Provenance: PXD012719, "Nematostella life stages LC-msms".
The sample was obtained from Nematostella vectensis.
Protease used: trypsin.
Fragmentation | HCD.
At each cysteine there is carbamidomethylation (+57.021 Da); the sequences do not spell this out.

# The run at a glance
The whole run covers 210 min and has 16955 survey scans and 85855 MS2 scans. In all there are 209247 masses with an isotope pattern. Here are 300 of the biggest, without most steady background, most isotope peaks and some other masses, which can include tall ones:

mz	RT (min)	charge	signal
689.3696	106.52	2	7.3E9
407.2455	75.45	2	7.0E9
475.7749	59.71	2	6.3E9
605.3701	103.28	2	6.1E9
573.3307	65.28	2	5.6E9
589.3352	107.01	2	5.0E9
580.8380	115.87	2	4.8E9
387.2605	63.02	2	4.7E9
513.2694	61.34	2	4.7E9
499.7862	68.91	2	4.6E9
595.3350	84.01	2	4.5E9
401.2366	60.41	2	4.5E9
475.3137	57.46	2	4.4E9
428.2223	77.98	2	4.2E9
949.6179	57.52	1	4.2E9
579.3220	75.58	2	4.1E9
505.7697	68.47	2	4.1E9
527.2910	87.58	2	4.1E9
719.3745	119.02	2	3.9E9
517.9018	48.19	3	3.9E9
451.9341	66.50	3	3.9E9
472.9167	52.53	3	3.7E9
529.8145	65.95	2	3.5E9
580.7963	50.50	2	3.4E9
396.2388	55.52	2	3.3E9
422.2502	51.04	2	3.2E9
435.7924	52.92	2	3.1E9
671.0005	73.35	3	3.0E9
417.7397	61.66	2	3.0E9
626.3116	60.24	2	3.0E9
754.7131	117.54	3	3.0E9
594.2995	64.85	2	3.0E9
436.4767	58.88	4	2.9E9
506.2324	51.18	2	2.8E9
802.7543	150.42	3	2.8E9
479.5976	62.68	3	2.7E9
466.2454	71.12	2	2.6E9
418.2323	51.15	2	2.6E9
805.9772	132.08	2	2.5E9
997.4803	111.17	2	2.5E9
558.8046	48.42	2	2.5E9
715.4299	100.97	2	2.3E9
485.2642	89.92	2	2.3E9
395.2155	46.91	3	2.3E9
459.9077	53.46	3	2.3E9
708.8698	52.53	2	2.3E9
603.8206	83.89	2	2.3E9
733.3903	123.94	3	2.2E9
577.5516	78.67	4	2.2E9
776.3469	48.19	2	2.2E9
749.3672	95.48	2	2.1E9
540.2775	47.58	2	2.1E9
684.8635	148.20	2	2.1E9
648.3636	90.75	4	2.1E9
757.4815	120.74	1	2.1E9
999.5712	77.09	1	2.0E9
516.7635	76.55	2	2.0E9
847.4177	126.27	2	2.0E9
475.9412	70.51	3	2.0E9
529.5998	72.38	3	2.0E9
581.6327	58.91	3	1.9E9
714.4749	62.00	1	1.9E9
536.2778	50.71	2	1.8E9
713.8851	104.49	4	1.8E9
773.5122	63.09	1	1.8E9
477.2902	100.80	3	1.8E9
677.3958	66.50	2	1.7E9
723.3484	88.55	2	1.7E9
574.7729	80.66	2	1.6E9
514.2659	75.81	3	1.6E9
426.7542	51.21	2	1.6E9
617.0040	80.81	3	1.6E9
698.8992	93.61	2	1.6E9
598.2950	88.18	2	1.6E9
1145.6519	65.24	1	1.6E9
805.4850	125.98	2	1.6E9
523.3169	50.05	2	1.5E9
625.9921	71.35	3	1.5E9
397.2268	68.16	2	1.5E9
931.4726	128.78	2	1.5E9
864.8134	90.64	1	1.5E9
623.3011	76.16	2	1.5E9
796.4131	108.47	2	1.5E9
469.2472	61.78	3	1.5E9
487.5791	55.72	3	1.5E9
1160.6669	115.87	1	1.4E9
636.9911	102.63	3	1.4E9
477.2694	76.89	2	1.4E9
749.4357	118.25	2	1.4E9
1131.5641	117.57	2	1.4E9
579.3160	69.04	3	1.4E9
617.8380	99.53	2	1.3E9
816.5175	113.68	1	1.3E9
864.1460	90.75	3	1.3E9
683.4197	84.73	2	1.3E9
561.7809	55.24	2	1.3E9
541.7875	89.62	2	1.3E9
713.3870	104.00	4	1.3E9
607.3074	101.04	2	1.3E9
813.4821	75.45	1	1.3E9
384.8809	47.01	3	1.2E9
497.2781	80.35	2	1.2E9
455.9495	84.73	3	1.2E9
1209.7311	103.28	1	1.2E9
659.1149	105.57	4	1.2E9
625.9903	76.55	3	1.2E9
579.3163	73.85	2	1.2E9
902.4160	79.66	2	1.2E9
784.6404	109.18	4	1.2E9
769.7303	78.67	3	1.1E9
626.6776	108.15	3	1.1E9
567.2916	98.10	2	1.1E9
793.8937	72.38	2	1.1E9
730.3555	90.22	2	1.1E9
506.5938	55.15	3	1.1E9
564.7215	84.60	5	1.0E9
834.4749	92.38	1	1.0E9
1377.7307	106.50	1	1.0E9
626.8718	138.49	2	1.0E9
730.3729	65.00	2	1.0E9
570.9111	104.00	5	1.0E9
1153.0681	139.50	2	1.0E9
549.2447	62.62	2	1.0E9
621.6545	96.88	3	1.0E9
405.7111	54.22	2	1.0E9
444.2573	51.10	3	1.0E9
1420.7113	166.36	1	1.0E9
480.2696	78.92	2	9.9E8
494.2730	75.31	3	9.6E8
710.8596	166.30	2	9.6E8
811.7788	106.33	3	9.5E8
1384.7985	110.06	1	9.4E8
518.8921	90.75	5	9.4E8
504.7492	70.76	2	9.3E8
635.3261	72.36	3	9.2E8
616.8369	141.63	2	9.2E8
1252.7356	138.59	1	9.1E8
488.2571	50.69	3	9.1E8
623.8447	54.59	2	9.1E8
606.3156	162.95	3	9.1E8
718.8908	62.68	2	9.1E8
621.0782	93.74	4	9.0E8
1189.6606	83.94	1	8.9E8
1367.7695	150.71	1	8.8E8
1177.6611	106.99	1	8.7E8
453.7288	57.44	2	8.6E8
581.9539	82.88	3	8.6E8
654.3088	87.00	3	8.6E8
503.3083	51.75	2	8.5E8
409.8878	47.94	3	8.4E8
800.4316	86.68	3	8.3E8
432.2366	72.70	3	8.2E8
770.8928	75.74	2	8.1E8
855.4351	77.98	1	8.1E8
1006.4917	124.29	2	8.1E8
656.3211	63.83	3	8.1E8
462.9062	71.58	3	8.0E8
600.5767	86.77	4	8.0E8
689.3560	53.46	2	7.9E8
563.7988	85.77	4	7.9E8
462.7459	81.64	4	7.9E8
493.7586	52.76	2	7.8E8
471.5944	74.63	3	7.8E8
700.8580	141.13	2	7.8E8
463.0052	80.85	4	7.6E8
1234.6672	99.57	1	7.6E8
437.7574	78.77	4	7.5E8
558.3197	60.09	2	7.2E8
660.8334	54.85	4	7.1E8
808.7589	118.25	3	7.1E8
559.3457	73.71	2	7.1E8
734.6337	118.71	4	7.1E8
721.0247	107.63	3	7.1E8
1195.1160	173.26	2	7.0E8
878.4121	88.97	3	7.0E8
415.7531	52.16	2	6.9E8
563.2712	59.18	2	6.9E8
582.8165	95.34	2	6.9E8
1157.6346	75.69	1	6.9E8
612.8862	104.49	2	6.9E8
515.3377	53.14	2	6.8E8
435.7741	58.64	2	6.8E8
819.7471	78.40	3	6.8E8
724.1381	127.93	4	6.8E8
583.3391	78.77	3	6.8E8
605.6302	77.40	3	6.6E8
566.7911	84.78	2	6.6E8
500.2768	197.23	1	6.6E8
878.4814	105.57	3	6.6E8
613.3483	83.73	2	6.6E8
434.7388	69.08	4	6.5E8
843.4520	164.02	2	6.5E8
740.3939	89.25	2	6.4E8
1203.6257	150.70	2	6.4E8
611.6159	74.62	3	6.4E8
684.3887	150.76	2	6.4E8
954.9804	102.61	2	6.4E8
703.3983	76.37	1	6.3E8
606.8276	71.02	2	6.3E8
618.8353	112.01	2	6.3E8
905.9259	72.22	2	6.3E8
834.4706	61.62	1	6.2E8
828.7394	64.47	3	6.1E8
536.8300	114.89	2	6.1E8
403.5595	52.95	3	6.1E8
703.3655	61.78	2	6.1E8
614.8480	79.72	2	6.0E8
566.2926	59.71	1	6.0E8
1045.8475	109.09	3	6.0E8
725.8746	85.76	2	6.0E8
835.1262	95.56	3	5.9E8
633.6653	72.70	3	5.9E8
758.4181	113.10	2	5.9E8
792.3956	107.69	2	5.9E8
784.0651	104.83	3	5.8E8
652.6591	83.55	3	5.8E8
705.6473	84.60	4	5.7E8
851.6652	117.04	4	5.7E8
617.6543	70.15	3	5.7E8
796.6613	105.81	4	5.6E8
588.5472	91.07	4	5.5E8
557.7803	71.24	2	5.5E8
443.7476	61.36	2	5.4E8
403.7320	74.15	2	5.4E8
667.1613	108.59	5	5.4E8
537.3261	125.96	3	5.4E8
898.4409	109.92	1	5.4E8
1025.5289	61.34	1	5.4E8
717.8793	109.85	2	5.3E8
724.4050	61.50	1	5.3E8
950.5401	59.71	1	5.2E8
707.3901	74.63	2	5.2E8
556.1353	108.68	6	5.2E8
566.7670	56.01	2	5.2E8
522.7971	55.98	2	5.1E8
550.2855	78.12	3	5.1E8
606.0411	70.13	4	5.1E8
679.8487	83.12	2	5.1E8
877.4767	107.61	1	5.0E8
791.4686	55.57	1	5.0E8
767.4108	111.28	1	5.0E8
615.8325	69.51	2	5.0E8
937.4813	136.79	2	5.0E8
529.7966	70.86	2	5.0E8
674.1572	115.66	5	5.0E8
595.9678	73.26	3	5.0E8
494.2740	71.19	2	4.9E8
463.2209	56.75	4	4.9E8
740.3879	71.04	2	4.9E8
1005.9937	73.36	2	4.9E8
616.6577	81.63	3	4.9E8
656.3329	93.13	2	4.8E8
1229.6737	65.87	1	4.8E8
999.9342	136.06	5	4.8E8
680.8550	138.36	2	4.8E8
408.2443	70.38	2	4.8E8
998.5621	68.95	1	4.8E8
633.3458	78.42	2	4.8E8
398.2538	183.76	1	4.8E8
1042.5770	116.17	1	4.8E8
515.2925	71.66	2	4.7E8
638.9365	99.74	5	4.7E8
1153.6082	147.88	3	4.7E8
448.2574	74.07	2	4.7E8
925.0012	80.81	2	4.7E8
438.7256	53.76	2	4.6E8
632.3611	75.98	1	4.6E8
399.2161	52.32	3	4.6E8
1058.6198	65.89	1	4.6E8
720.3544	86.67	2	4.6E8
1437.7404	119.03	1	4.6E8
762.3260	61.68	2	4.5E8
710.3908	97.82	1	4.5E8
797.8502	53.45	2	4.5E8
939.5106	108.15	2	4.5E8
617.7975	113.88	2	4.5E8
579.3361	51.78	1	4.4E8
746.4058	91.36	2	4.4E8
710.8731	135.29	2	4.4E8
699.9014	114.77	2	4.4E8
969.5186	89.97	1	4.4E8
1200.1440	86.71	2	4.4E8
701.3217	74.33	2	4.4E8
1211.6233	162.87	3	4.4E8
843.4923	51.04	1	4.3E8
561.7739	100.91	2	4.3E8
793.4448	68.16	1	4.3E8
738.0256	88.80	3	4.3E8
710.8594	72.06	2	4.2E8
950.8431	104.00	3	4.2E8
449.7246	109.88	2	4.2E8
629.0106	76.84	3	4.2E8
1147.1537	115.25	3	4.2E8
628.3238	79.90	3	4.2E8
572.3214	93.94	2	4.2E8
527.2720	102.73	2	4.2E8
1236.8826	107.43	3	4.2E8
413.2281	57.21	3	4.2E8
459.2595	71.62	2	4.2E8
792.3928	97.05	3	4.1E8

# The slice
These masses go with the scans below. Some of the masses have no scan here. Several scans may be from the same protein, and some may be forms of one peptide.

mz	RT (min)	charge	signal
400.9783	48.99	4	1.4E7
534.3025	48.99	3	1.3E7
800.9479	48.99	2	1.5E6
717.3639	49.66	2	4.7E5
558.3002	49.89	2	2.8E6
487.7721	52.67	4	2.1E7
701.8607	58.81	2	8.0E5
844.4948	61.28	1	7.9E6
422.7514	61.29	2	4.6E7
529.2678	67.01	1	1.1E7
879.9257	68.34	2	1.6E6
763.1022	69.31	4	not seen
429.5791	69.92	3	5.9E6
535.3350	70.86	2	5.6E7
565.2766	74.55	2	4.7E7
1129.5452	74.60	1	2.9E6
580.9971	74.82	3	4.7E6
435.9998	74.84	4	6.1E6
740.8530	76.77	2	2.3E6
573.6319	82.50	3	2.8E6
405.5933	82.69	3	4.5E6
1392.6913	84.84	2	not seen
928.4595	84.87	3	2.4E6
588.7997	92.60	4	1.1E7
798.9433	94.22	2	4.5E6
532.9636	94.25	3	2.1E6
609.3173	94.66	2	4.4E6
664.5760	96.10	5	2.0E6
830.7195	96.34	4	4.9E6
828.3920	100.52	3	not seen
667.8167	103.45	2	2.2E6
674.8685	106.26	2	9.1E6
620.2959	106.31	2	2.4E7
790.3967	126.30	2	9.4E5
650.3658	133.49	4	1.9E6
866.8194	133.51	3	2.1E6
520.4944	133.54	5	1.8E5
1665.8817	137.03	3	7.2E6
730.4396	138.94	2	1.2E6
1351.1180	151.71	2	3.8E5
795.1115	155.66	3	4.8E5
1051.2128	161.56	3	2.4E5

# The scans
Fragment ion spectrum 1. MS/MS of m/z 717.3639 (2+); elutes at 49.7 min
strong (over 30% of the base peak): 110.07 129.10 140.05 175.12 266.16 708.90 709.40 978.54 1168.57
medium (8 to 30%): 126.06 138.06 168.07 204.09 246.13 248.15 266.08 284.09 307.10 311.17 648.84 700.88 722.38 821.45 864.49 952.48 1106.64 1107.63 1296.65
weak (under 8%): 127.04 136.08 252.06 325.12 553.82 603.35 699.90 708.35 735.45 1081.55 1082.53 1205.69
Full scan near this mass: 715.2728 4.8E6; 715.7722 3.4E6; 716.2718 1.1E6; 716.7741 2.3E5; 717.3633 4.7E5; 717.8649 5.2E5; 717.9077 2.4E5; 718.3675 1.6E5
Best candidate: HKSEMVIYEAAR
Reliability: 0.99
Assigned peaks: 110.07 = imm(H), 1168.57 = y10, 266.16 = b2, 175.12 = y1, 248.15 = b2-H2O, 648.84 = y11^2, 1296.65 = y11, 821.45 = y7, 722.38 = y6, 708.35 = precursor-H2O^2, 1081.55 = y9, 136.08 = imm(Y)

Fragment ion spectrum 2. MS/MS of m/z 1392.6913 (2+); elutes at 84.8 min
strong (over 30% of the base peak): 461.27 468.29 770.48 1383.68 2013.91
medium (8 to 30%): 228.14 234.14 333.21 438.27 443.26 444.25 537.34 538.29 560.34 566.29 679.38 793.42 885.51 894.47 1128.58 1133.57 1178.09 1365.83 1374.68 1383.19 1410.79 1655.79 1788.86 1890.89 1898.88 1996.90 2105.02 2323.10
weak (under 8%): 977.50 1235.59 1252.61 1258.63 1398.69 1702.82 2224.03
Best candidate: SIIDHLNTTSSTQQENEDPIVQVSK via the M+1 peak
Reliability: 0.99
Assigned peaks: 770.48 = y7, 2013.91 = b18, 461.27 = y4, 1383.68 = precursor-NH3^2, 560.34 = y5, 679.38 = b6, 566.29 = b5, 333.21 = y3, 793.42 = b7, 444.25 = y4-NH3, 885.51 = y8, 438.27 = internal PIVQ, 2323.10 = b21, 1128.58 = y10, 234.14 = y2, 537.34 = internal PIVQV, 443.26 = y4-H2O, 894.47 = b8, 1178.09 = y21^2, 1655.79 = b15, 228.14 = internal LN, 1383.19 = precursor-H2O^2, 1898.88 = b17, 1788.86 = y16, 1235.59 = y22^2, 977.50 = b9-H2O, 1398.69 = b13, 2224.03 = b20, 1252.61 = b12-H2O

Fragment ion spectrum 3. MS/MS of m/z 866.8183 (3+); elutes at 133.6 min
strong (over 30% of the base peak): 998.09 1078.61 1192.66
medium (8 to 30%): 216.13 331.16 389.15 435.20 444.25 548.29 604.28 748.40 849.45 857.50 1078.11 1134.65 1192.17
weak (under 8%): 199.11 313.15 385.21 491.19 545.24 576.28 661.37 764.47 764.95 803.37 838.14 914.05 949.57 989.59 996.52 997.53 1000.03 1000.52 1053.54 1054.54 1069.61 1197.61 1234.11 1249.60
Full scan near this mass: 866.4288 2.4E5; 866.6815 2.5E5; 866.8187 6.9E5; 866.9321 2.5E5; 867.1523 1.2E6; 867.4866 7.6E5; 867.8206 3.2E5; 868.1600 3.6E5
Best candidate: SKDLCPAISVLQLFLSSPRPTLR
Reliability: 0.90
Assigned peaks: 998.09 = y18^2, 1078.61 = y19^2 13C, 1192.66 = y21^2 13C, 1078.11 = y19^2, 1192.17 = y21^2, 857.50 = y15^2, 604.28 = b5, 1134.65 = y20^2, 331.16 = b3, 216.13 = b2, 389.15 = internal DLC, 444.25 = b4, 949.57 = y17^2, 385.21 = internal LSSP, 914.05 = y16^2, 313.15 = b3-H2O, 1054.54 = b10-H2O 13C, 1053.54 = b10-H2O, 576.28 = a5, 989.59 = y18-NH3^2, 199.11 = b2-NH3

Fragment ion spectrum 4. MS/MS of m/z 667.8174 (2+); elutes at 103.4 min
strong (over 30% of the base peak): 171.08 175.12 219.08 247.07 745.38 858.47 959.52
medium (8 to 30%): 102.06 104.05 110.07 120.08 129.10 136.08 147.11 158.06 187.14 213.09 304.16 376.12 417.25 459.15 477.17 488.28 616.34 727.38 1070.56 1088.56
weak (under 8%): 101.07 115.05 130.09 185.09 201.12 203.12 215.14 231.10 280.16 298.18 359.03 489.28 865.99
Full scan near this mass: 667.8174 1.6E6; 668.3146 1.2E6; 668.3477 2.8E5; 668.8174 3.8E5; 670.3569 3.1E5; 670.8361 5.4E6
Best candidate: DMETIEQALER
Reliability: 0.99
Assigned peaks: 219.08 = a2, 745.38 = y6, 247.07 = b2, 959.52 = y8, 858.47 = y7, 175.12 = y1, 616.34 = y5, 459.15 = b4-H2O, 1088.56 = y9, 488.28 = y4, 213.09 = internal ET-H2O, 376.12 = b3, 304.16 = y2, 417.25 = y3, 187.14 = internal TI-CO, 477.17 = b4, 102.06 = imm(E), 727.38 = y6-H2O, 1070.56 = y9-H2O, 104.05 = imm(M), 231.10 = internal ET, 101.07 = imm(Q), 215.14 = internal TI

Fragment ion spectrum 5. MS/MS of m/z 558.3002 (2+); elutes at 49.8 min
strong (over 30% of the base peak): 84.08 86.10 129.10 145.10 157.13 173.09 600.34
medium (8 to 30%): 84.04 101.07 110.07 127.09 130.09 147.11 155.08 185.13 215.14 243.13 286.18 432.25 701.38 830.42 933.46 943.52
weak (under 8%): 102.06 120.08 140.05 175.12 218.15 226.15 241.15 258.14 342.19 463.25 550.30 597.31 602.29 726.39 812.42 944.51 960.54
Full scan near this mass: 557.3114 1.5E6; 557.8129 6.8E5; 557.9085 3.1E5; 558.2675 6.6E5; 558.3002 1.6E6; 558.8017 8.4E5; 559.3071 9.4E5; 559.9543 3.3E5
Best candidate: TAIETPAPSTK
Reliability: 0.99
Assigned peaks: 86.10 = imm(L/I), 129.10 = y1-H2O, 173.09 = b2, 84.08 = imm(K-NH3), 157.13 = internal AI-CO, 145.10 = a2, 600.34 = y6, 432.25 = y4, 147.11 = y1, 830.42 = y8, 701.38 = y7, 243.13 = internal IE, 215.14 = internal IE-CO, 185.13 = internal AI, 286.18 = b3, 155.08 = b2-H2O, 130.09 = y1-NH3, 84.04 = imm(E-H2O), 943.52 = y9, 102.06 = imm(E), 812.42 = y8-H2O, 463.25 = y9-H2O^2, 342.19 = y7-H2O^2

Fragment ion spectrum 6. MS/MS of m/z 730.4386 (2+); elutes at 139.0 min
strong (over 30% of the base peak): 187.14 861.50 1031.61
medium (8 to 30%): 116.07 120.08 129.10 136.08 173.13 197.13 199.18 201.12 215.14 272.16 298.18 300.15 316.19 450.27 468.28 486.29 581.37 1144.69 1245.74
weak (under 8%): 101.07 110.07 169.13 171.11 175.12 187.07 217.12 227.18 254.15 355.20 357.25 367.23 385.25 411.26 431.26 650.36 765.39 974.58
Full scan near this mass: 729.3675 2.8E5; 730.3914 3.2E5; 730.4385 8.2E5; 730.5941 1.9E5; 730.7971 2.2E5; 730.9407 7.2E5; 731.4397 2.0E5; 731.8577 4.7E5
Best candidate: TLTLGIPVFVMIR
Reliability: 0.99
Assigned peaks: 861.50 = y7, 187.14 = a2, 1031.61 = y9, 215.14 = b2, 298.18 = b3-H2O, 272.16 = internal TLG, 468.28 = b5-H2O, 1245.74 = y11, 316.19 = b3, 120.08 = imm(F), 1144.69 = y10, 486.29 = b5, 581.37 = b6-H2O, 197.13 = b2-H2O, 175.12 = y1, 254.15 = internal TLG-H2O, 431.26 = y7^2, 974.58 = y8, 385.25 = internal LTLG, 171.11 = internal LG, 411.26 = b4-H2O, 367.23 = internal GIPV

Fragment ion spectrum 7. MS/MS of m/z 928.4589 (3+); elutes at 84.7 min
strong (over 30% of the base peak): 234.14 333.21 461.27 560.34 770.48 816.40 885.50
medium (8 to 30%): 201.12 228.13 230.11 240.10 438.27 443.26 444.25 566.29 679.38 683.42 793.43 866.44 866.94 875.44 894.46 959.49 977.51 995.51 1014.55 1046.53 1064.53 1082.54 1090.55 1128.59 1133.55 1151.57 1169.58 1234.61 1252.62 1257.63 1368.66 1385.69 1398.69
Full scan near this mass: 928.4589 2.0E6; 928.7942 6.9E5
Best candidate: SIIDHLNTTSSTQQENEDPIVQVSK
Reliability: 0.99
Assigned peaks: 770.48 = y7, 461.27 = y4, 234.14 = y2, 560.34 = y5, 885.50 = y8, 333.21 = y3, 1257.63 = y11, 1128.59 = y10, 679.38 = b6, 1014.55 = y9, 444.25 = y4-NH3, 1398.69 = b13, 793.43 = b7, 1064.53 = b10-H2O, 894.46 = b8, 977.51 = b9-H2O, 438.27 = internal PIVQ, 230.11 = internal TQ, 1252.62 = b12-H2O, 1082.54 = b10, 228.13 = internal LN, 995.51 = b9, 1151.57 = b11-H2O, 1169.58 = b11, 1368.66 = y12-NH3, 1385.69 = y12, 201.12 = b2, 443.26 = y4-H2O, 566.29 = b5

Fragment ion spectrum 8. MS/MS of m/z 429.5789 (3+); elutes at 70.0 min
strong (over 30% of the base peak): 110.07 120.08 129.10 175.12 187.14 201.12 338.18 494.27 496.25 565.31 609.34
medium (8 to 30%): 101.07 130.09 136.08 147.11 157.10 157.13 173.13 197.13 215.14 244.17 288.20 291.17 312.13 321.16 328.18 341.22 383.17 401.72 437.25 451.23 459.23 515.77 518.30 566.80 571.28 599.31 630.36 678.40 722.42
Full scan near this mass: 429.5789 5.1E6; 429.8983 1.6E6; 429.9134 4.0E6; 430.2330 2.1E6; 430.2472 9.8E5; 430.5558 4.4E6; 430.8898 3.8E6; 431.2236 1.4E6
Best candidate: SSHALLLAGVYR
Reliability: 0.99
Assigned peaks: 494.27 = y4, 565.31 = y5, 129.10 = internal GV-CO, 496.25 = b5, 609.34 = b6, 175.12 = y1, 110.07 = imm(H), 338.18 = y2, 136.08 = imm(Y), 383.17 = b4, 321.16 = y2-NH3, 157.10 = internal GV, 341.22 = internal LAGV, 437.25 = y3, 678.40 = y6, 312.13 = b3, 722.42 = b7

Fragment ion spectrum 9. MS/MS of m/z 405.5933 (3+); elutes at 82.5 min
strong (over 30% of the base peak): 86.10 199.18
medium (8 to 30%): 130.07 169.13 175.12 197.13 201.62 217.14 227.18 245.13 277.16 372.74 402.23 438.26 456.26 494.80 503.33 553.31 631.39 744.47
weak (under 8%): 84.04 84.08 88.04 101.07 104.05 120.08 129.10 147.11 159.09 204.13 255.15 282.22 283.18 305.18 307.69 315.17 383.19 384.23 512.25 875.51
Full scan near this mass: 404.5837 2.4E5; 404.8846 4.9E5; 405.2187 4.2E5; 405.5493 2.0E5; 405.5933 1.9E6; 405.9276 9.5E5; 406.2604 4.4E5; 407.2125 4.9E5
Best candidate: LLLMLQSIKR
Reliability: 0.99
Assigned peaks: 86.10 = imm(L/I), 199.18 = a2, 217.14 = internal LM-CO, 744.47 = y6, 631.39 = y5, 227.18 = b2, 438.26 = y7^2, 494.80 = y8^2, 503.33 = y4, 372.74 = y6^2, 245.13 = internal LM, 175.12 = y1, 875.51 = y7, 84.08 = imm(K-NH3), 104.05 = imm(M), 84.04 = imm(Q-NH3), 101.07 = imm(Q), 307.69 = y5-NH3^2

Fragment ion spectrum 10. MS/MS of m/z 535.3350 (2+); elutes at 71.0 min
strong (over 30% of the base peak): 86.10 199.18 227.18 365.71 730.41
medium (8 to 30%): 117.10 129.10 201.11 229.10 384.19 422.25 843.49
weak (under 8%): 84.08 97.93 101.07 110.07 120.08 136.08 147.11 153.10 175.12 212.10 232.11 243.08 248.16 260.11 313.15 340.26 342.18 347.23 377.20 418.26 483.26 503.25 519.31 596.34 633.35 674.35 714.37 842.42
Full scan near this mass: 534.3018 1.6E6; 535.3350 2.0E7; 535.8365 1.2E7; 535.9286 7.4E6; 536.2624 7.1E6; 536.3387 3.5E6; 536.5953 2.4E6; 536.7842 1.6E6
Best candidate: LILPNTAVTK
Reliability: 0.99
Assigned peaks: 86.10 = imm(L/I), 199.18 = a2, 227.18 = b2, 730.41 = y7, 365.71 = y7^2, 843.49 = y8, 422.25 = y8^2, 384.19 = internal PNTA, 129.10 = y1-H2O, 147.11 = y1, 483.26 = internal PNTAV, 633.35 = y6, 84.08 = imm(K-NH3), 212.10 = internal PN, 347.23 = y3, 313.15 = internal PNT, 340.26 = b3, 248.16 = y2, 519.31 = y5, 418.26 = y4

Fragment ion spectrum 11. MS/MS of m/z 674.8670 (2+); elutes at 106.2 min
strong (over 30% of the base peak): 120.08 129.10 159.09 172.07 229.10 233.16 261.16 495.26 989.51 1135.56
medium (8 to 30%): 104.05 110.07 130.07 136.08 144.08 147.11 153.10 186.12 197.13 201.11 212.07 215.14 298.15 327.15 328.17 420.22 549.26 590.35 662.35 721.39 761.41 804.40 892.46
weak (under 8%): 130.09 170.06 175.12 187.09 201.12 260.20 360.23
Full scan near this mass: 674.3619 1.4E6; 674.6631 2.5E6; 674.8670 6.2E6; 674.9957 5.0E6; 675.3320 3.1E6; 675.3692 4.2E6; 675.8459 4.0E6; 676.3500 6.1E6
Best candidate: FLVPMVIESTGR
Reliability: 0.99
Assigned peaks: 261.16 = b2, 989.51 = y9, 233.16 = a2, 120.08 = imm(F), 495.26 = y9^2, 229.10 = internal PM, 662.35 = y6, 761.41 = y7, 201.11 = internal PM-CO, 328.17 = internal VPM, 892.46 = y8, 549.26 = y5, 420.22 = y4, 104.05 = imm(M), 197.13 = internal VP, 360.23 = b3, 175.12 = y1

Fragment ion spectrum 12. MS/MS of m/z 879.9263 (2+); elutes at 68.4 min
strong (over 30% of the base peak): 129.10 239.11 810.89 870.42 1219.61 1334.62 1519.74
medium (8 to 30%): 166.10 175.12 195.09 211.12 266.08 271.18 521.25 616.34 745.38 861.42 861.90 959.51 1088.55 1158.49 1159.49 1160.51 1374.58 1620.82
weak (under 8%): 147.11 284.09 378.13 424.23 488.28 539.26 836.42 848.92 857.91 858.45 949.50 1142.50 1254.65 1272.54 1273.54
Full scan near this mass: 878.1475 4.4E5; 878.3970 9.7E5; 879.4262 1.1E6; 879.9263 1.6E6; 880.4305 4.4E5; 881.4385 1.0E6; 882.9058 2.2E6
Best candidate: HTGKDMETIEQALER via the M+1 peak
Reliability: 0.99
Assigned peaks: 239.11 = b2, 870.42 = precursor-H2O^2, 1519.74 = y13, 1219.61 = y10, 1334.62 = y11, 810.89 = y14^2, 175.12 = y1, 959.51 = y8, 745.38 = y6, 1088.55 = y9, 616.34 = y5, 521.25 = b5-H2O, 211.12 = a2, 1620.82 = y14, 1142.50 = b10, 488.28 = y4, 539.26 = b5, 424.23 = b4

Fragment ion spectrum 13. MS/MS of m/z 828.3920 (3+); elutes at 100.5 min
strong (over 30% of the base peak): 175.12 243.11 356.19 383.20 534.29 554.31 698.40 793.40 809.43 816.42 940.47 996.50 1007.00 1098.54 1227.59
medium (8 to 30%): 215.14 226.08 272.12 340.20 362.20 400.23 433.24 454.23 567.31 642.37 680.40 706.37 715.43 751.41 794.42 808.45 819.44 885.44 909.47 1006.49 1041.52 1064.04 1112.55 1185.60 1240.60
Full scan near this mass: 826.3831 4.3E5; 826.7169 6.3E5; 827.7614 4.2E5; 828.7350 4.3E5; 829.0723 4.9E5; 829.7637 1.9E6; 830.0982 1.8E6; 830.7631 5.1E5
Best candidate: APVGEIIQGCSMNESDFITAQSK via the M+1 peak
Reliability: 0.90
Assigned peaks: 534.29 = y5, 996.50 = y9, 567.31 = b6, 433.24 = y4, 808.45 = b8, 680.40 = b7, 909.47 = y8, 362.20 = y3, 454.23 = b5, 1112.55 = b11

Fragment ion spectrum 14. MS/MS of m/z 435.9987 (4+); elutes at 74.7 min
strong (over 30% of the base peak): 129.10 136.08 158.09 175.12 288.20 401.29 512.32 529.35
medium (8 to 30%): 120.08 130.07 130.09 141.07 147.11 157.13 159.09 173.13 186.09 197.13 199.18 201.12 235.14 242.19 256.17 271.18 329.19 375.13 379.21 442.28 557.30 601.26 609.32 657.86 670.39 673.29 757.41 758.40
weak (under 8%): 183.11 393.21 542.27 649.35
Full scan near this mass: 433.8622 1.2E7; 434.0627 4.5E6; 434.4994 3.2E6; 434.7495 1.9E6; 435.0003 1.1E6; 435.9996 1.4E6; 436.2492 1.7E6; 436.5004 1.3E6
Best candidate: NALKWDKENIQILR
Reliability: 0.90
Assigned peaks: 401.29 = y3, 175.12 = y1, 512.32 = y4-NH3, 288.20 = y2, 529.35 = y4, 158.09 = a2, 159.09 = imm(W), 271.18 = a3, 186.09 = b2, 657.86 = y10^2, 242.19 = internal LK, 649.35 = y10-NH3^2

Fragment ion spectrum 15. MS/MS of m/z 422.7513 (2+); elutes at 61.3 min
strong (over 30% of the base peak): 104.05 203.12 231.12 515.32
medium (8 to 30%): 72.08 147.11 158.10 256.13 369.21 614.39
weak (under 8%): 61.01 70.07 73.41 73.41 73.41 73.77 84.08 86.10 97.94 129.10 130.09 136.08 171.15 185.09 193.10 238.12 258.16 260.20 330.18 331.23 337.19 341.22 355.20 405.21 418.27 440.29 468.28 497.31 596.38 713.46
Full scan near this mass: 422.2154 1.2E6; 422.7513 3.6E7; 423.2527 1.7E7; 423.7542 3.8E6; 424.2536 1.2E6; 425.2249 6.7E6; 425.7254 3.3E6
Best candidate: MVVPSALK
Reliability: 0.99
Assigned peaks: 203.12 = a2, 231.12 = b2, 104.05 = imm(M), 515.32 = y5, 614.39 = y6, 72.08 = imm(V), 256.13 = internal PSA, 147.11 = y1, 369.21 = internal PSAL, 258.16 = y5^2, 129.10 = y1-H2O, 86.10 = imm(L/I), 260.20 = y2, 713.46 = y7, 70.07 = imm(P), 355.20 = internal VPSA, 238.12 = internal PSA-H2O, 418.27 = y4, 331.23 = y3, 330.18 = b3, 497.31 = y5-H2O, 84.08 = imm(K-NH3), 596.38 = y6-H2O, 130.09 = y1-NH3, 185.09 = internal PS

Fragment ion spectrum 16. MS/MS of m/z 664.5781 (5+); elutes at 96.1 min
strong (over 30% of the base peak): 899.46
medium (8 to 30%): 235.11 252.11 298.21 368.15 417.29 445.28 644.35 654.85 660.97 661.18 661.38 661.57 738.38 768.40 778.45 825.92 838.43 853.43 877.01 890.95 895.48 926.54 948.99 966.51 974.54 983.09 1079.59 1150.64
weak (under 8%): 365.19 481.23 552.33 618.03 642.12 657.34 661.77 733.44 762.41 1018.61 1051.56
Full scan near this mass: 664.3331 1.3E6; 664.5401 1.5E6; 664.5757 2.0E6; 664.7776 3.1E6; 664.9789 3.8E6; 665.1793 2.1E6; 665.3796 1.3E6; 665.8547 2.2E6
Best candidate: QAVVDKNPSVSSAALVSSLHLLKPNFDVVKR
Reliability: 0.60
Assigned peaks: 926.54 = y16^2, 877.01 = y15^2, 974.54 = y8, 661.38 = precursor-NH3^5 13C, 661.57 = precursor-NH3^5 13C2, 661.18 = precursor-NH3^5, 983.09 = y17^2, 660.97 = precursor-H2O^5, 738.38 = b7-NH3, 733.44 = y12^2, 661.77 = precursor-NH3^5 13C3, 1018.61 = y18^2, 618.03 = y16^3

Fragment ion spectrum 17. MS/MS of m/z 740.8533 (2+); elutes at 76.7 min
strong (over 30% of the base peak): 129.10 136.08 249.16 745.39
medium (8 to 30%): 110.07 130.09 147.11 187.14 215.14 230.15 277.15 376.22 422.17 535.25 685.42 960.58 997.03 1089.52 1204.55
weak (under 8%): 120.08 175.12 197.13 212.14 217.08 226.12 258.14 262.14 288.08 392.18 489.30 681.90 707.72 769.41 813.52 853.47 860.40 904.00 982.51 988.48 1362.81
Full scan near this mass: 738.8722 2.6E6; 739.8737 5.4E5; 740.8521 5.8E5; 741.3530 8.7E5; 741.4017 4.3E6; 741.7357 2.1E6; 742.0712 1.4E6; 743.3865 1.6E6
Best candidate: YLDTNEPLICDK
Reliability: 0.99
Assigned peaks: 129.10 = y1-H2O, 136.08 = imm(Y), 249.16 = a2, 745.39 = y6, 422.17 = y3, 1204.55 = y10, 147.11 = y1, 277.15 = b2, 535.25 = y4, 1089.52 = y9, 130.09 = y1-NH3, 217.08 = internal DT, 988.48 = y8, 262.14 = y2, 392.18 = b3

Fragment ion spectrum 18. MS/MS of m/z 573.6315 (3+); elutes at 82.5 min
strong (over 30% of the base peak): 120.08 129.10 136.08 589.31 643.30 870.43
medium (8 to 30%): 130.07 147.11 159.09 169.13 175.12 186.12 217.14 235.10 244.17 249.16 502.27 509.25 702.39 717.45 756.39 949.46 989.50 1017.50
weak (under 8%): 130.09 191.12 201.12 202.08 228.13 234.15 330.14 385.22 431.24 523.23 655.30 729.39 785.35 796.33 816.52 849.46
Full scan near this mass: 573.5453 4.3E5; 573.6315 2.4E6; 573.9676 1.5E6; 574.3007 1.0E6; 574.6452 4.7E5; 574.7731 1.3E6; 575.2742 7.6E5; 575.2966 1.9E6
Best candidate: RLDEELNFISAQQR
Reliability: 0.99
Assigned peaks: 120.08 = imm(F), 589.31 = y5, 870.43 = b7, 643.30 = b5, 702.39 = y6, 1017.50 = b8, 175.12 = y1, 756.39 = b6, 502.27 = y4, 989.50 = a8, 509.25 = b8^2, 849.46 = y7, 228.13 = internal LN, 431.24 = y3, 201.12 = internal IS, 385.22 = b3

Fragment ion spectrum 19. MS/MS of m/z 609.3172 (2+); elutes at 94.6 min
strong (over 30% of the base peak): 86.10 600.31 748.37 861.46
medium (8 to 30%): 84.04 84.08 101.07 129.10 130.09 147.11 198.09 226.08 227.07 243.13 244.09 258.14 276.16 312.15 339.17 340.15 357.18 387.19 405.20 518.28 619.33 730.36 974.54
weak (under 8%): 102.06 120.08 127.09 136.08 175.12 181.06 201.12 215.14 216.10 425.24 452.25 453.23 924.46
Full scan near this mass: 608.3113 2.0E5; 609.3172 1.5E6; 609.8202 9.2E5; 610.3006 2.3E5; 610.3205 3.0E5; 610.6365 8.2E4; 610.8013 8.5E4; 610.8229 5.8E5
Best candidate: QDILETLEEK
Reliability: 0.99
Assigned peaks: 86.10 = imm(L/I), 600.31 = precursor-H2O^2, 748.37 = y6, 861.46 = y7, 244.09 = b2, 619.33 = y5, 226.08 = b2-H2O, 129.10 = y1-H2O, 276.16 = y2, 258.14 = y2-H2O, 147.11 = y1, 84.08 = imm(K-NH3), 357.18 = b3, 387.19 = y3-H2O, 101.07 = a1, 84.04 = imm(E-H2O), 243.13 = internal LE, 340.15 = b3-NH3, 339.17 = b3-H2O, 227.07 = b2-NH3, 730.36 = y6-H2O, 405.20 = y3, 974.54 = y8, 130.09 = y1-NH3, 518.28 = y4, 102.06 = imm(E), 215.14 = internal TL, 216.10 = a2, 453.23 = b4-NH3, 924.46 = b8-H2O, 452.25 = b4-H2O

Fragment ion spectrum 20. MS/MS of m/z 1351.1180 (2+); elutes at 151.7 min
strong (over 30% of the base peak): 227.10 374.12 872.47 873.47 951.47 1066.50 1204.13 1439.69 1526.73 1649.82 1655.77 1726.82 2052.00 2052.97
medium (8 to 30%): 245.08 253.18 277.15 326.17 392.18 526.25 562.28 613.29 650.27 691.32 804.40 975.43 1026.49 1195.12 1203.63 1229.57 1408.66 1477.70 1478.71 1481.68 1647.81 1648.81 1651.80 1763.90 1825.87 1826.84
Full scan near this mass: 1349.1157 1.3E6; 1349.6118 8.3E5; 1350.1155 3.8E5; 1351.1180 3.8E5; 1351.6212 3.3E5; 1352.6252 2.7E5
Best candidate: YLDEEPEVAESPLYDFLENCLR
Reliability: 0.99
Assigned peaks: 1439.69 = y11, 1726.82 = y14, 1526.73 = y12, 1655.77 = y13, 951.47 = y7, 374.12 = internal DEE, 1066.50 = y8, 227.10 = internal EP, 326.17 = internal PEV, 562.28 = y4, 1026.49 = y17^2, 1229.57 = y9, 691.32 = y5, 1825.87 = y15, 650.27 = b5, 392.18 = b3, 613.29 = internal PEVAES, 804.40 = y6, 277.15 = b2, 526.25 = internal PEVAE, 975.43 = b8, 245.08 = internal DE

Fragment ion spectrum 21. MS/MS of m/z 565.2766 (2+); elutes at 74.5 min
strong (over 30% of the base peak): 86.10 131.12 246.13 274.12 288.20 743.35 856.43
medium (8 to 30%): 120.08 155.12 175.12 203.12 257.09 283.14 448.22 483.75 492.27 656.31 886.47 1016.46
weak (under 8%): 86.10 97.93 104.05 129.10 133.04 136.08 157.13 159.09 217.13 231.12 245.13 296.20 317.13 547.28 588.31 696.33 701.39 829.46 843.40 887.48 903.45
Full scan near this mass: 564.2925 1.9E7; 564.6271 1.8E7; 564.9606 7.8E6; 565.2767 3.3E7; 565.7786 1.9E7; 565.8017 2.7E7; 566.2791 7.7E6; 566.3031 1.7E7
Best candidate: ICISGNFYR
Reliability: 0.99
Assigned peaks: 86.10 = imm(L/I), 743.35 = y6, 856.43 = y7, 274.12 = b2, 246.13 = a2, 1016.46 = y8, 175.12 = y1, 656.31 = y5, 120.08 = imm(F), 133.04 = imm(C(cam)), 136.08 = imm(Y)

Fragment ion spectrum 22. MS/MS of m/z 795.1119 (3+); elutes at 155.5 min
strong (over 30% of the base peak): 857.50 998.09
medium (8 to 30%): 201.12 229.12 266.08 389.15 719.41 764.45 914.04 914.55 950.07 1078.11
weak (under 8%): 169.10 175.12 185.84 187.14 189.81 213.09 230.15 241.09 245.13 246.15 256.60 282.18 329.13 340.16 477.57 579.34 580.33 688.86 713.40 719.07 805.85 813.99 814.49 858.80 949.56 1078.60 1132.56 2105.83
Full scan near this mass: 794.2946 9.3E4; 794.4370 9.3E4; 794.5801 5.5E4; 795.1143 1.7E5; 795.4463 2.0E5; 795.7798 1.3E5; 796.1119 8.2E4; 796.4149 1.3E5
Compared with scan 3, the neutral mass is about 215.12 Da lighter. The peaks in common include scan 3's y15^2, y16^2, y17^2, y18^2 and y19^2. Moved by the same mass: that scan's b5 to 389.15 (b3 here).
Best candidate: DLCPAISVLQLFLSSPRPTLR
Reliability: 0.90
Assigned peaks: 998.09 = y18^2, 857.50 = y15^2, 201.12 = a2, 914.55 = y16^2 13C, 389.15 = b3, 914.04 = y16^2, 764.45 = y13^2, 229.12 = b2, 1078.11 = y19^2, 950.07 = y17^2 13C, 949.56 = y17^2, 814.49 = y14^2 13C, 329.13 = internal CPA, 169.10 = internal PA, 282.18 = internal PAI, 719.07 = y19^3, 813.99 = y14^2, 175.12 = y1

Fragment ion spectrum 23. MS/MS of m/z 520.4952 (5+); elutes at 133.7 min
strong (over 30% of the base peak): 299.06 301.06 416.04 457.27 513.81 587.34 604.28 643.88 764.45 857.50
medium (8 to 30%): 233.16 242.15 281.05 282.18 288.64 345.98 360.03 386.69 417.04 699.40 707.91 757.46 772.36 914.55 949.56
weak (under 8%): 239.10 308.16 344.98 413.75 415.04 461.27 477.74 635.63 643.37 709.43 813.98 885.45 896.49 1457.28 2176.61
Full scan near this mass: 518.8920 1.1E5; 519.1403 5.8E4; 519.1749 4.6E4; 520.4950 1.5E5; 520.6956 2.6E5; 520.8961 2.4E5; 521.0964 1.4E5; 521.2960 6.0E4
Same neutral mass as scan 3, at another charge and at about the same time. The peaks in common include scan 3's b5, y15^2 and y17^2.
Best candidate: SKDLCPAISVLQLFLSSPRPTLR
Reliability: 0.99
Assigned peaks: 587.34 = y10^2, 643.88 = y11^2, 513.81 = y9^2, 457.27 = y8^2, 604.28 = b5, 764.45 = y13^2, 857.50 = y15^2, 282.18 = internal PAI, 707.91 = y12^2, 699.40 = y12-NH3^2, 772.36 = b7, 242.15 = internal LQ, 949.56 = y17^2, 386.69 = b7^2, 813.98 = y14^2, 413.75 = y7^2, 461.27 = internal LFLS, 896.49 = y8-NH3, 885.45 = b8, 477.74 = b9-H2O^2

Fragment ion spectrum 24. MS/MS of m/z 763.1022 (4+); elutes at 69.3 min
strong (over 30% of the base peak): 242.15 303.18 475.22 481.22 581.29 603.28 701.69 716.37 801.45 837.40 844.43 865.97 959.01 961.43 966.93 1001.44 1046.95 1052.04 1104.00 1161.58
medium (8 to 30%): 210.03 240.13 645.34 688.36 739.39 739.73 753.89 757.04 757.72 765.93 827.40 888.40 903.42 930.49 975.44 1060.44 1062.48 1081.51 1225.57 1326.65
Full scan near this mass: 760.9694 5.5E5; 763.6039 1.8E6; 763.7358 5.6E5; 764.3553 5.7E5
Best candidate: KQFACNGTVVDHPEYGECIQLQGDQR
Reliability: 0.90
Assigned peaks: 303.18 = y2, 716.37 = y6, 603.28 = y5, 1046.95 = b18^2, 844.43 = y7, 966.93 = b17^2, 475.22 = y4, 240.13 = b2-NH3, 827.40 = y7-NH3

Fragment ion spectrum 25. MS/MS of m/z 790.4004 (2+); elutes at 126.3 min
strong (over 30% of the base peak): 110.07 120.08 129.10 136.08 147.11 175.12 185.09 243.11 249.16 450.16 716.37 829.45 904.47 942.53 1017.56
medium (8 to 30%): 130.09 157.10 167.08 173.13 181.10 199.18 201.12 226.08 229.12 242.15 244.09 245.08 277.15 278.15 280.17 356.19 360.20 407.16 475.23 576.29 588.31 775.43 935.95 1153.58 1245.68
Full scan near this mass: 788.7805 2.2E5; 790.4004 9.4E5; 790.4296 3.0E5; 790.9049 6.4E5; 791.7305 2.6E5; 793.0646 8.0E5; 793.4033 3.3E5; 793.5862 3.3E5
Best candidate: (+43.01)-YQDILETLEEKR
Reliability: 0.85
Assigned peaks: 136.08 = imm(Y), 1017.56 = y8, 904.47 = y7, 175.12 = y1, 450.16 = b3, 775.43 = y6, 1245.68 = y10

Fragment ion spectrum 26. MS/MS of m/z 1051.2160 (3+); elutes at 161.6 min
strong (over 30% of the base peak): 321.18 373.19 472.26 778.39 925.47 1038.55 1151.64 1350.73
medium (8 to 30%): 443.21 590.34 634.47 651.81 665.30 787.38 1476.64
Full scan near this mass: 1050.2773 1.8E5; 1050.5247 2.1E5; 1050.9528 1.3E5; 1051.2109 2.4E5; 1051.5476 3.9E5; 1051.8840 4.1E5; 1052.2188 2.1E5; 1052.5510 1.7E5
Best candidate: IVCVMGPVTDETSSLVIAQLLFLQSESSK
Reliability: 0.90
Assigned peaks: 925.47 = y8, 1038.55 = y9, 778.39 = y7, 1350.73 = y12, 373.19 = b3, 472.26 = b4, 1151.64 = y10, 321.18 = y3

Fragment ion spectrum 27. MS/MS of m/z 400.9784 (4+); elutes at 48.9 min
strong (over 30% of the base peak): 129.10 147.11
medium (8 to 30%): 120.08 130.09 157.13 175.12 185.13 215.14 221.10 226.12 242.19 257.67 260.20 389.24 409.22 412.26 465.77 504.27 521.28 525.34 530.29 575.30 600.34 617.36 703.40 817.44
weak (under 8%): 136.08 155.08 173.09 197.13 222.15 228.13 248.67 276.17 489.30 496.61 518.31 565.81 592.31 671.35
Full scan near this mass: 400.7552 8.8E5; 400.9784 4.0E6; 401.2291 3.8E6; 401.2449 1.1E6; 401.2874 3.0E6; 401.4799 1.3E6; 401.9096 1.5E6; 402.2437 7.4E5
Best candidate: LKQTAELNKADELK
Reliability: 0.99
Assigned peaks: 129.10 = y1-H2O, 147.11 = y1, 575.30 = y5, 260.20 = y2, 130.09 = y1-NH3, 521.28 = y9-H2O^2, 409.22 = y7^2, 817.44 = y7, 465.77 = y8^2, 703.40 = y6, 389.24 = y3, 504.27 = y4, 242.19 = b2, 530.29 = y9^2, 565.81 = y10^2, 173.09 = internal TA, 496.61 = y13^3, 228.13 = internal LN, 155.08 = internal TA-H2O, 671.35 = b12^2

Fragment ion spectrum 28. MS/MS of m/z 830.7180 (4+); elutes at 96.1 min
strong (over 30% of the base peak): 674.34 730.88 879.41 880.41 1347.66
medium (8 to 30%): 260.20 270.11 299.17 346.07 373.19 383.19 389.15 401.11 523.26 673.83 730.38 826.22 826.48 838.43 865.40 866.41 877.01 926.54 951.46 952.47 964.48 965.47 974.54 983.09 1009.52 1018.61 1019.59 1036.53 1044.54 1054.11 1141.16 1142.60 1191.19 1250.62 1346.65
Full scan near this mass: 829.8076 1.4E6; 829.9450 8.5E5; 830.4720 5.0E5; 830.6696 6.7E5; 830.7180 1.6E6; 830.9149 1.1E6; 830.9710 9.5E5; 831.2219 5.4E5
Best candidate: QAVVDKNPSVSSAALVSSLHLLKPNFDVVKR via the M+1 peak
Reliability: 0.80
Lower-ranked matches: QAVVDKN(+0.98)PSVSSAALVSSLHLLKPNFDVVKR - 0.05
Assigned peaks, assuming the first: 926.54 = y16^2, 1141.16 = y21^2, 877.01 = y15^2, 974.54 = y8, 826.22 = precursor-NH3^4, 1018.61 = y18^2, 826.48 = precursor-NH3^4 13C, 983.09 = y17^2, 299.17 = b3, 1054.11 = y19^2

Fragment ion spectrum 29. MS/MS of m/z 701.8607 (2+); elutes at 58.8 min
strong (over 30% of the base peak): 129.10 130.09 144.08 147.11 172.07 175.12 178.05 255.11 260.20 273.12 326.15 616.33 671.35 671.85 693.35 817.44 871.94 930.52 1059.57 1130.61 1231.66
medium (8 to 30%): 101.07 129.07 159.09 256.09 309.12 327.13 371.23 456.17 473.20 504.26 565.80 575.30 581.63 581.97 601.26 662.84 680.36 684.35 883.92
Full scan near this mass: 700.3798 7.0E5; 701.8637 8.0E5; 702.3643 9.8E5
Compared with scan 27, the neutral mass is about 198.18 Da lighter. The peaks in common include that scan's y1, y2, y4, y5, y7 and y10^2.
Best candidate: (+43.01)-QTAELNKADELK
Reliability: 0.80
Assigned peaks: 172.07 = b1, 147.11 = y1, 129.10 = y1-H2O, 693.35 = precursor-NH3^2, 260.20 = y2, 255.11 = b2-H2O, 817.44 = y7, 144.08 = a1, 930.52 = y8, 1059.57 = y9, 130.09 = y1-NH3, 616.33 = y11^2, 273.12 = b2, 1231.66 = y11, 1130.61 = y10, 326.15 = b3-H2O, 456.17 = b4-NH3, 575.30 = y5, 101.07 = imm(Q), 565.80 = y10^2, 327.13 = b3-NH3, 473.20 = b4, 256.09 = b2-NH3, 504.26 = y4, 371.23 = y3-H2O

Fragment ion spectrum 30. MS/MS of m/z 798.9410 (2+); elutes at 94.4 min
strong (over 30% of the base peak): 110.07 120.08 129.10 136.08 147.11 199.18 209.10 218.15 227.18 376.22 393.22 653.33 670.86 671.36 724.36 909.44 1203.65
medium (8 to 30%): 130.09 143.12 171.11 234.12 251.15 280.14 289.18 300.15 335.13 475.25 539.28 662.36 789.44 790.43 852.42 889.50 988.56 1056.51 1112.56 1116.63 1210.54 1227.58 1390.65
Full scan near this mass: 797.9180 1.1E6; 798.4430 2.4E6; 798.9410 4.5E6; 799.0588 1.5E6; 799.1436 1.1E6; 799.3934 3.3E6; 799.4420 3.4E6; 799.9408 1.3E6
Best candidate: AHAQEFLLQIDLAK
Reliability: 0.90
Assigned peaks: 120.08 = imm(F), 110.07 = imm(H), 209.10 = b2, 129.10 = y1-H2O, 218.15 = y2, 147.11 = y1, 790.43 = precursor-NH3^2, 280.14 = b3, 130.09 = y1-NH3, 300.15 = internal DLA
Further peaks fit a co-eluting peptide: IIMTTSTSGIYGNFGQANYSAAK (3+), giving 227.18 = b2, 289.18 = y3, 376.22 = y4, 539.28 = y5, 653.33 = y6, 724.36 = y7, 852.42 = y8, 909.44 = y9, 1056.51 = y10, 1227.58 = y12

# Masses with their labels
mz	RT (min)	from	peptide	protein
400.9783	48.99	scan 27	LKQTAELNKADELK	Large ribosomal subunit protein uL13 (A7SBZ8)
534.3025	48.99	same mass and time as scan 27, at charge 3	LKQTAELNKADELK	Large ribosomal subunit protein uL13 (A7SBZ8)
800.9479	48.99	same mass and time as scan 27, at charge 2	LKQTAELNKADELK	Large ribosomal subunit protein uL13 (A7SBZ8)
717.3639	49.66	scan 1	HKSEMVIYEAAR	Coatomer subunit gamma (A7S6Q5)
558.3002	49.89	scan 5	TAIETPAPSTK	Coatomer subunit gamma (A7S6Q5)
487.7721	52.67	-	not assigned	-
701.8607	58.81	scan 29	(+43.01)-QTAELNKADELK (uncertain)	Large ribosomal subunit protein uL13 (A7SBZ8), if the peptide is right
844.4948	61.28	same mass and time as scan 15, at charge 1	MVVPSALK	Large ribosomal subunit protein uL13 (A7SBZ8)
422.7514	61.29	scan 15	MVVPSALK	Large ribosomal subunit protein uL13 (A7SBZ8)
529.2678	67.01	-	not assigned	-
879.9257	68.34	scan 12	HTGKDMETIEQALER via the M+1 peak	ATP-dependent Clp protease proteolytic subunit (A7SRG8)
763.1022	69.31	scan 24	KQFACNGTVVDHPEYGECIQLQGDQR	Eukaryotic translation initiation factor eIF1 (A7RY03)
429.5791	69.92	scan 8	SSHALLLAGVYR	Coatomer subunit gamma (A7S6Q5)
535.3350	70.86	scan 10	LILPNTAVTK	4-hydroxy-2-oxoglutarate aldolase, mitochondrial (A7RIM3)
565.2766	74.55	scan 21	ICISGNFYR	Large ribosomal subunit protein uL13 (A7SBZ8)
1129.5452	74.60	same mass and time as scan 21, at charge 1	ICISGNFYR	Large ribosomal subunit protein uL13 (A7SBZ8)
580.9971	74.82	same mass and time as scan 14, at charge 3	NALKWDKENIQILR	N-alpha-acetyltransferase 15, NatA auxiliary subunit (A7S752)
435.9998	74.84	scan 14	NALKWDKENIQILR	N-alpha-acetyltransferase 15, NatA auxiliary subunit (A7S752)
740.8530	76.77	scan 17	YLDTNEPLICDK	N-alpha-acetyltransferase 15, NatA auxiliary subunit (A7S752)
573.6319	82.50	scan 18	RLDEELNFISAQQR	Nucleoporin NSP1-like C-terminal domain-containing protein (A7SFN3)
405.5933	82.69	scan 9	LLLMLQSIKR	N-alpha-acetyltransferase 15, NatA auxiliary subunit (A7S752)
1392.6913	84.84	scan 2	SIIDHLNTTSSTQQENEDPIVQVSK via the M+1 peak	Nucleoporin NSP1-like C-terminal domain-containing protein (A7SFN3)
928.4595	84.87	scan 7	SIIDHLNTTSSTQQENEDPIVQVSK	Nucleoporin NSP1-like C-terminal domain-containing protein (A7SFN3)
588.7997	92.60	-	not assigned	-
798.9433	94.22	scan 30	AHAQEFLLQIDLAK	Eukaryotic translation initiation factor eIF1 (A7RY03)
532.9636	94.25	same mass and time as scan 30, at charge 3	AHAQEFLLQIDLAK	Eukaryotic translation initiation factor eIF1 (A7RY03)
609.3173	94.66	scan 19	QDILETLEEK	Large ribosomal subunit protein uL13 (A7SBZ8)
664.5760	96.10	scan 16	QAVVDKNPSVSSAALVSSLHLLKPNFDVVKR (uncertain)	Coatomer subunit gamma (A7S6Q5), if the peptide is right
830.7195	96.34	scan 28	QAVVDKNPSVSSAALVSSLHLLKPNFDVVKR via the M+1 peak (uncertain)	Coatomer subunit gamma (A7S6Q5)
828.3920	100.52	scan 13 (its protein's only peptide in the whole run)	APVGEIIQGCSMNESDFITAQSK via the M+1 peak	AP-3 complex subunit beta C-terminal domain-containing protein (A7SUC1) (rests on one peptide)
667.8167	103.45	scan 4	DMETIEQALER	ATP-dependent Clp protease proteolytic subunit (A7SRG8)
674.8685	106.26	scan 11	FLVPMVIESTGR	ATP-dependent Clp protease proteolytic subunit (A7SRG8)
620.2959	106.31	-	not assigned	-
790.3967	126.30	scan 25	(+43.01)-YQDILETLEEKR	Large ribosomal subunit protein uL13 (A7SBZ8)
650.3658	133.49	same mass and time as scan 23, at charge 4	SKDLCPAISVLQLFLSSPRPTLR	Coatomer subunit gamma (A7S6Q5)
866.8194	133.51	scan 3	SKDLCPAISVLQLFLSSPRPTLR	Coatomer subunit gamma (A7S6Q5)
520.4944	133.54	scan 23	SKDLCPAISVLQLFLSSPRPTLR	Coatomer subunit gamma (A7S6Q5)
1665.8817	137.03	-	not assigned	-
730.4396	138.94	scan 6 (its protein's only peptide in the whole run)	TLTLGIPVFVMIR	AP-3 complex subunit beta C-terminal domain-containing protein (A7SUC1) (rests on one peptide)
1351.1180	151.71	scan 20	YLDEEPEVAESPLYDFLENCLR	Coatomer subunit gamma (A7S6Q5)
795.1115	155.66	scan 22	DLCPAISVLQLFLSSPRPTLR	Coatomer subunit gamma (A7S6Q5)
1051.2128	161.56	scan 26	IVCVMGPVTDETSSLVIAQLLFLQSESSK	ATP-dependent Clp protease proteolytic subunit (A7SRG8)

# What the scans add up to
- Scans 1, 3, 5, 8, 20, 22, 23 and 28: 7 peptides of Coatomer subunit gamma (NEMVEDRAFT_v1g186367, A7S6Q5). These scans cover residues 146-176, 239-272, 282-304, 597-607 and 831-842 of its 881 residues. Scan 16 may belong here too.
- Scans 2, 7 and 18: 2 peptides of Nucleoporin NSP1-like C-terminal domain-containing protein (NEMVEDRAFT_v1g233147, A7SFN3). These scans cover residues 357-370 and 423-447 of its 493 residues.
- Scans 4, 11, 12 and 26: 4 peptides of ATP-dependent Clp protease proteolytic subunit (NEMVEDRAFT_v1g192713, A7SRG8). These scans cover residues 26-37, 53-81 and 181-195 of its 228 residues.
- Scans 6 and 13: 2 peptides of AP-3 complex subunit beta C-terminal domain-containing protein (NEMVEDRAFT_v1g132142, A7SUC1). These scans cover residues 113-135 and 189-201 of its 232 residues.
- Scans 9, 14 and 17: 3 peptides of N-alpha-acetyltransferase 15, NatA auxiliary subunit (NEMVEDRAFT_v1g107042, A7S752). These scans cover residues 106-119, 213-224 and 676-685 of its 825 residues.
- Scans 15, 19, 21, 25 and 27: 5 peptides of Large ribosomal subunit protein uL13 (NEMVEDRAFT_v1g188032, A7SBZ8). These scans cover residues 41-49, 118-125, 149-160 and 177-190 of its 201 residues. Scan 29 may belong here too.
- Scans 24 and 30: 2 peptides of Eukaryotic translation initiation factor eIF1 (NEMVEDRAFT_v1g241461, A7RY03). These scans cover residues 65-104 of its 113 residues.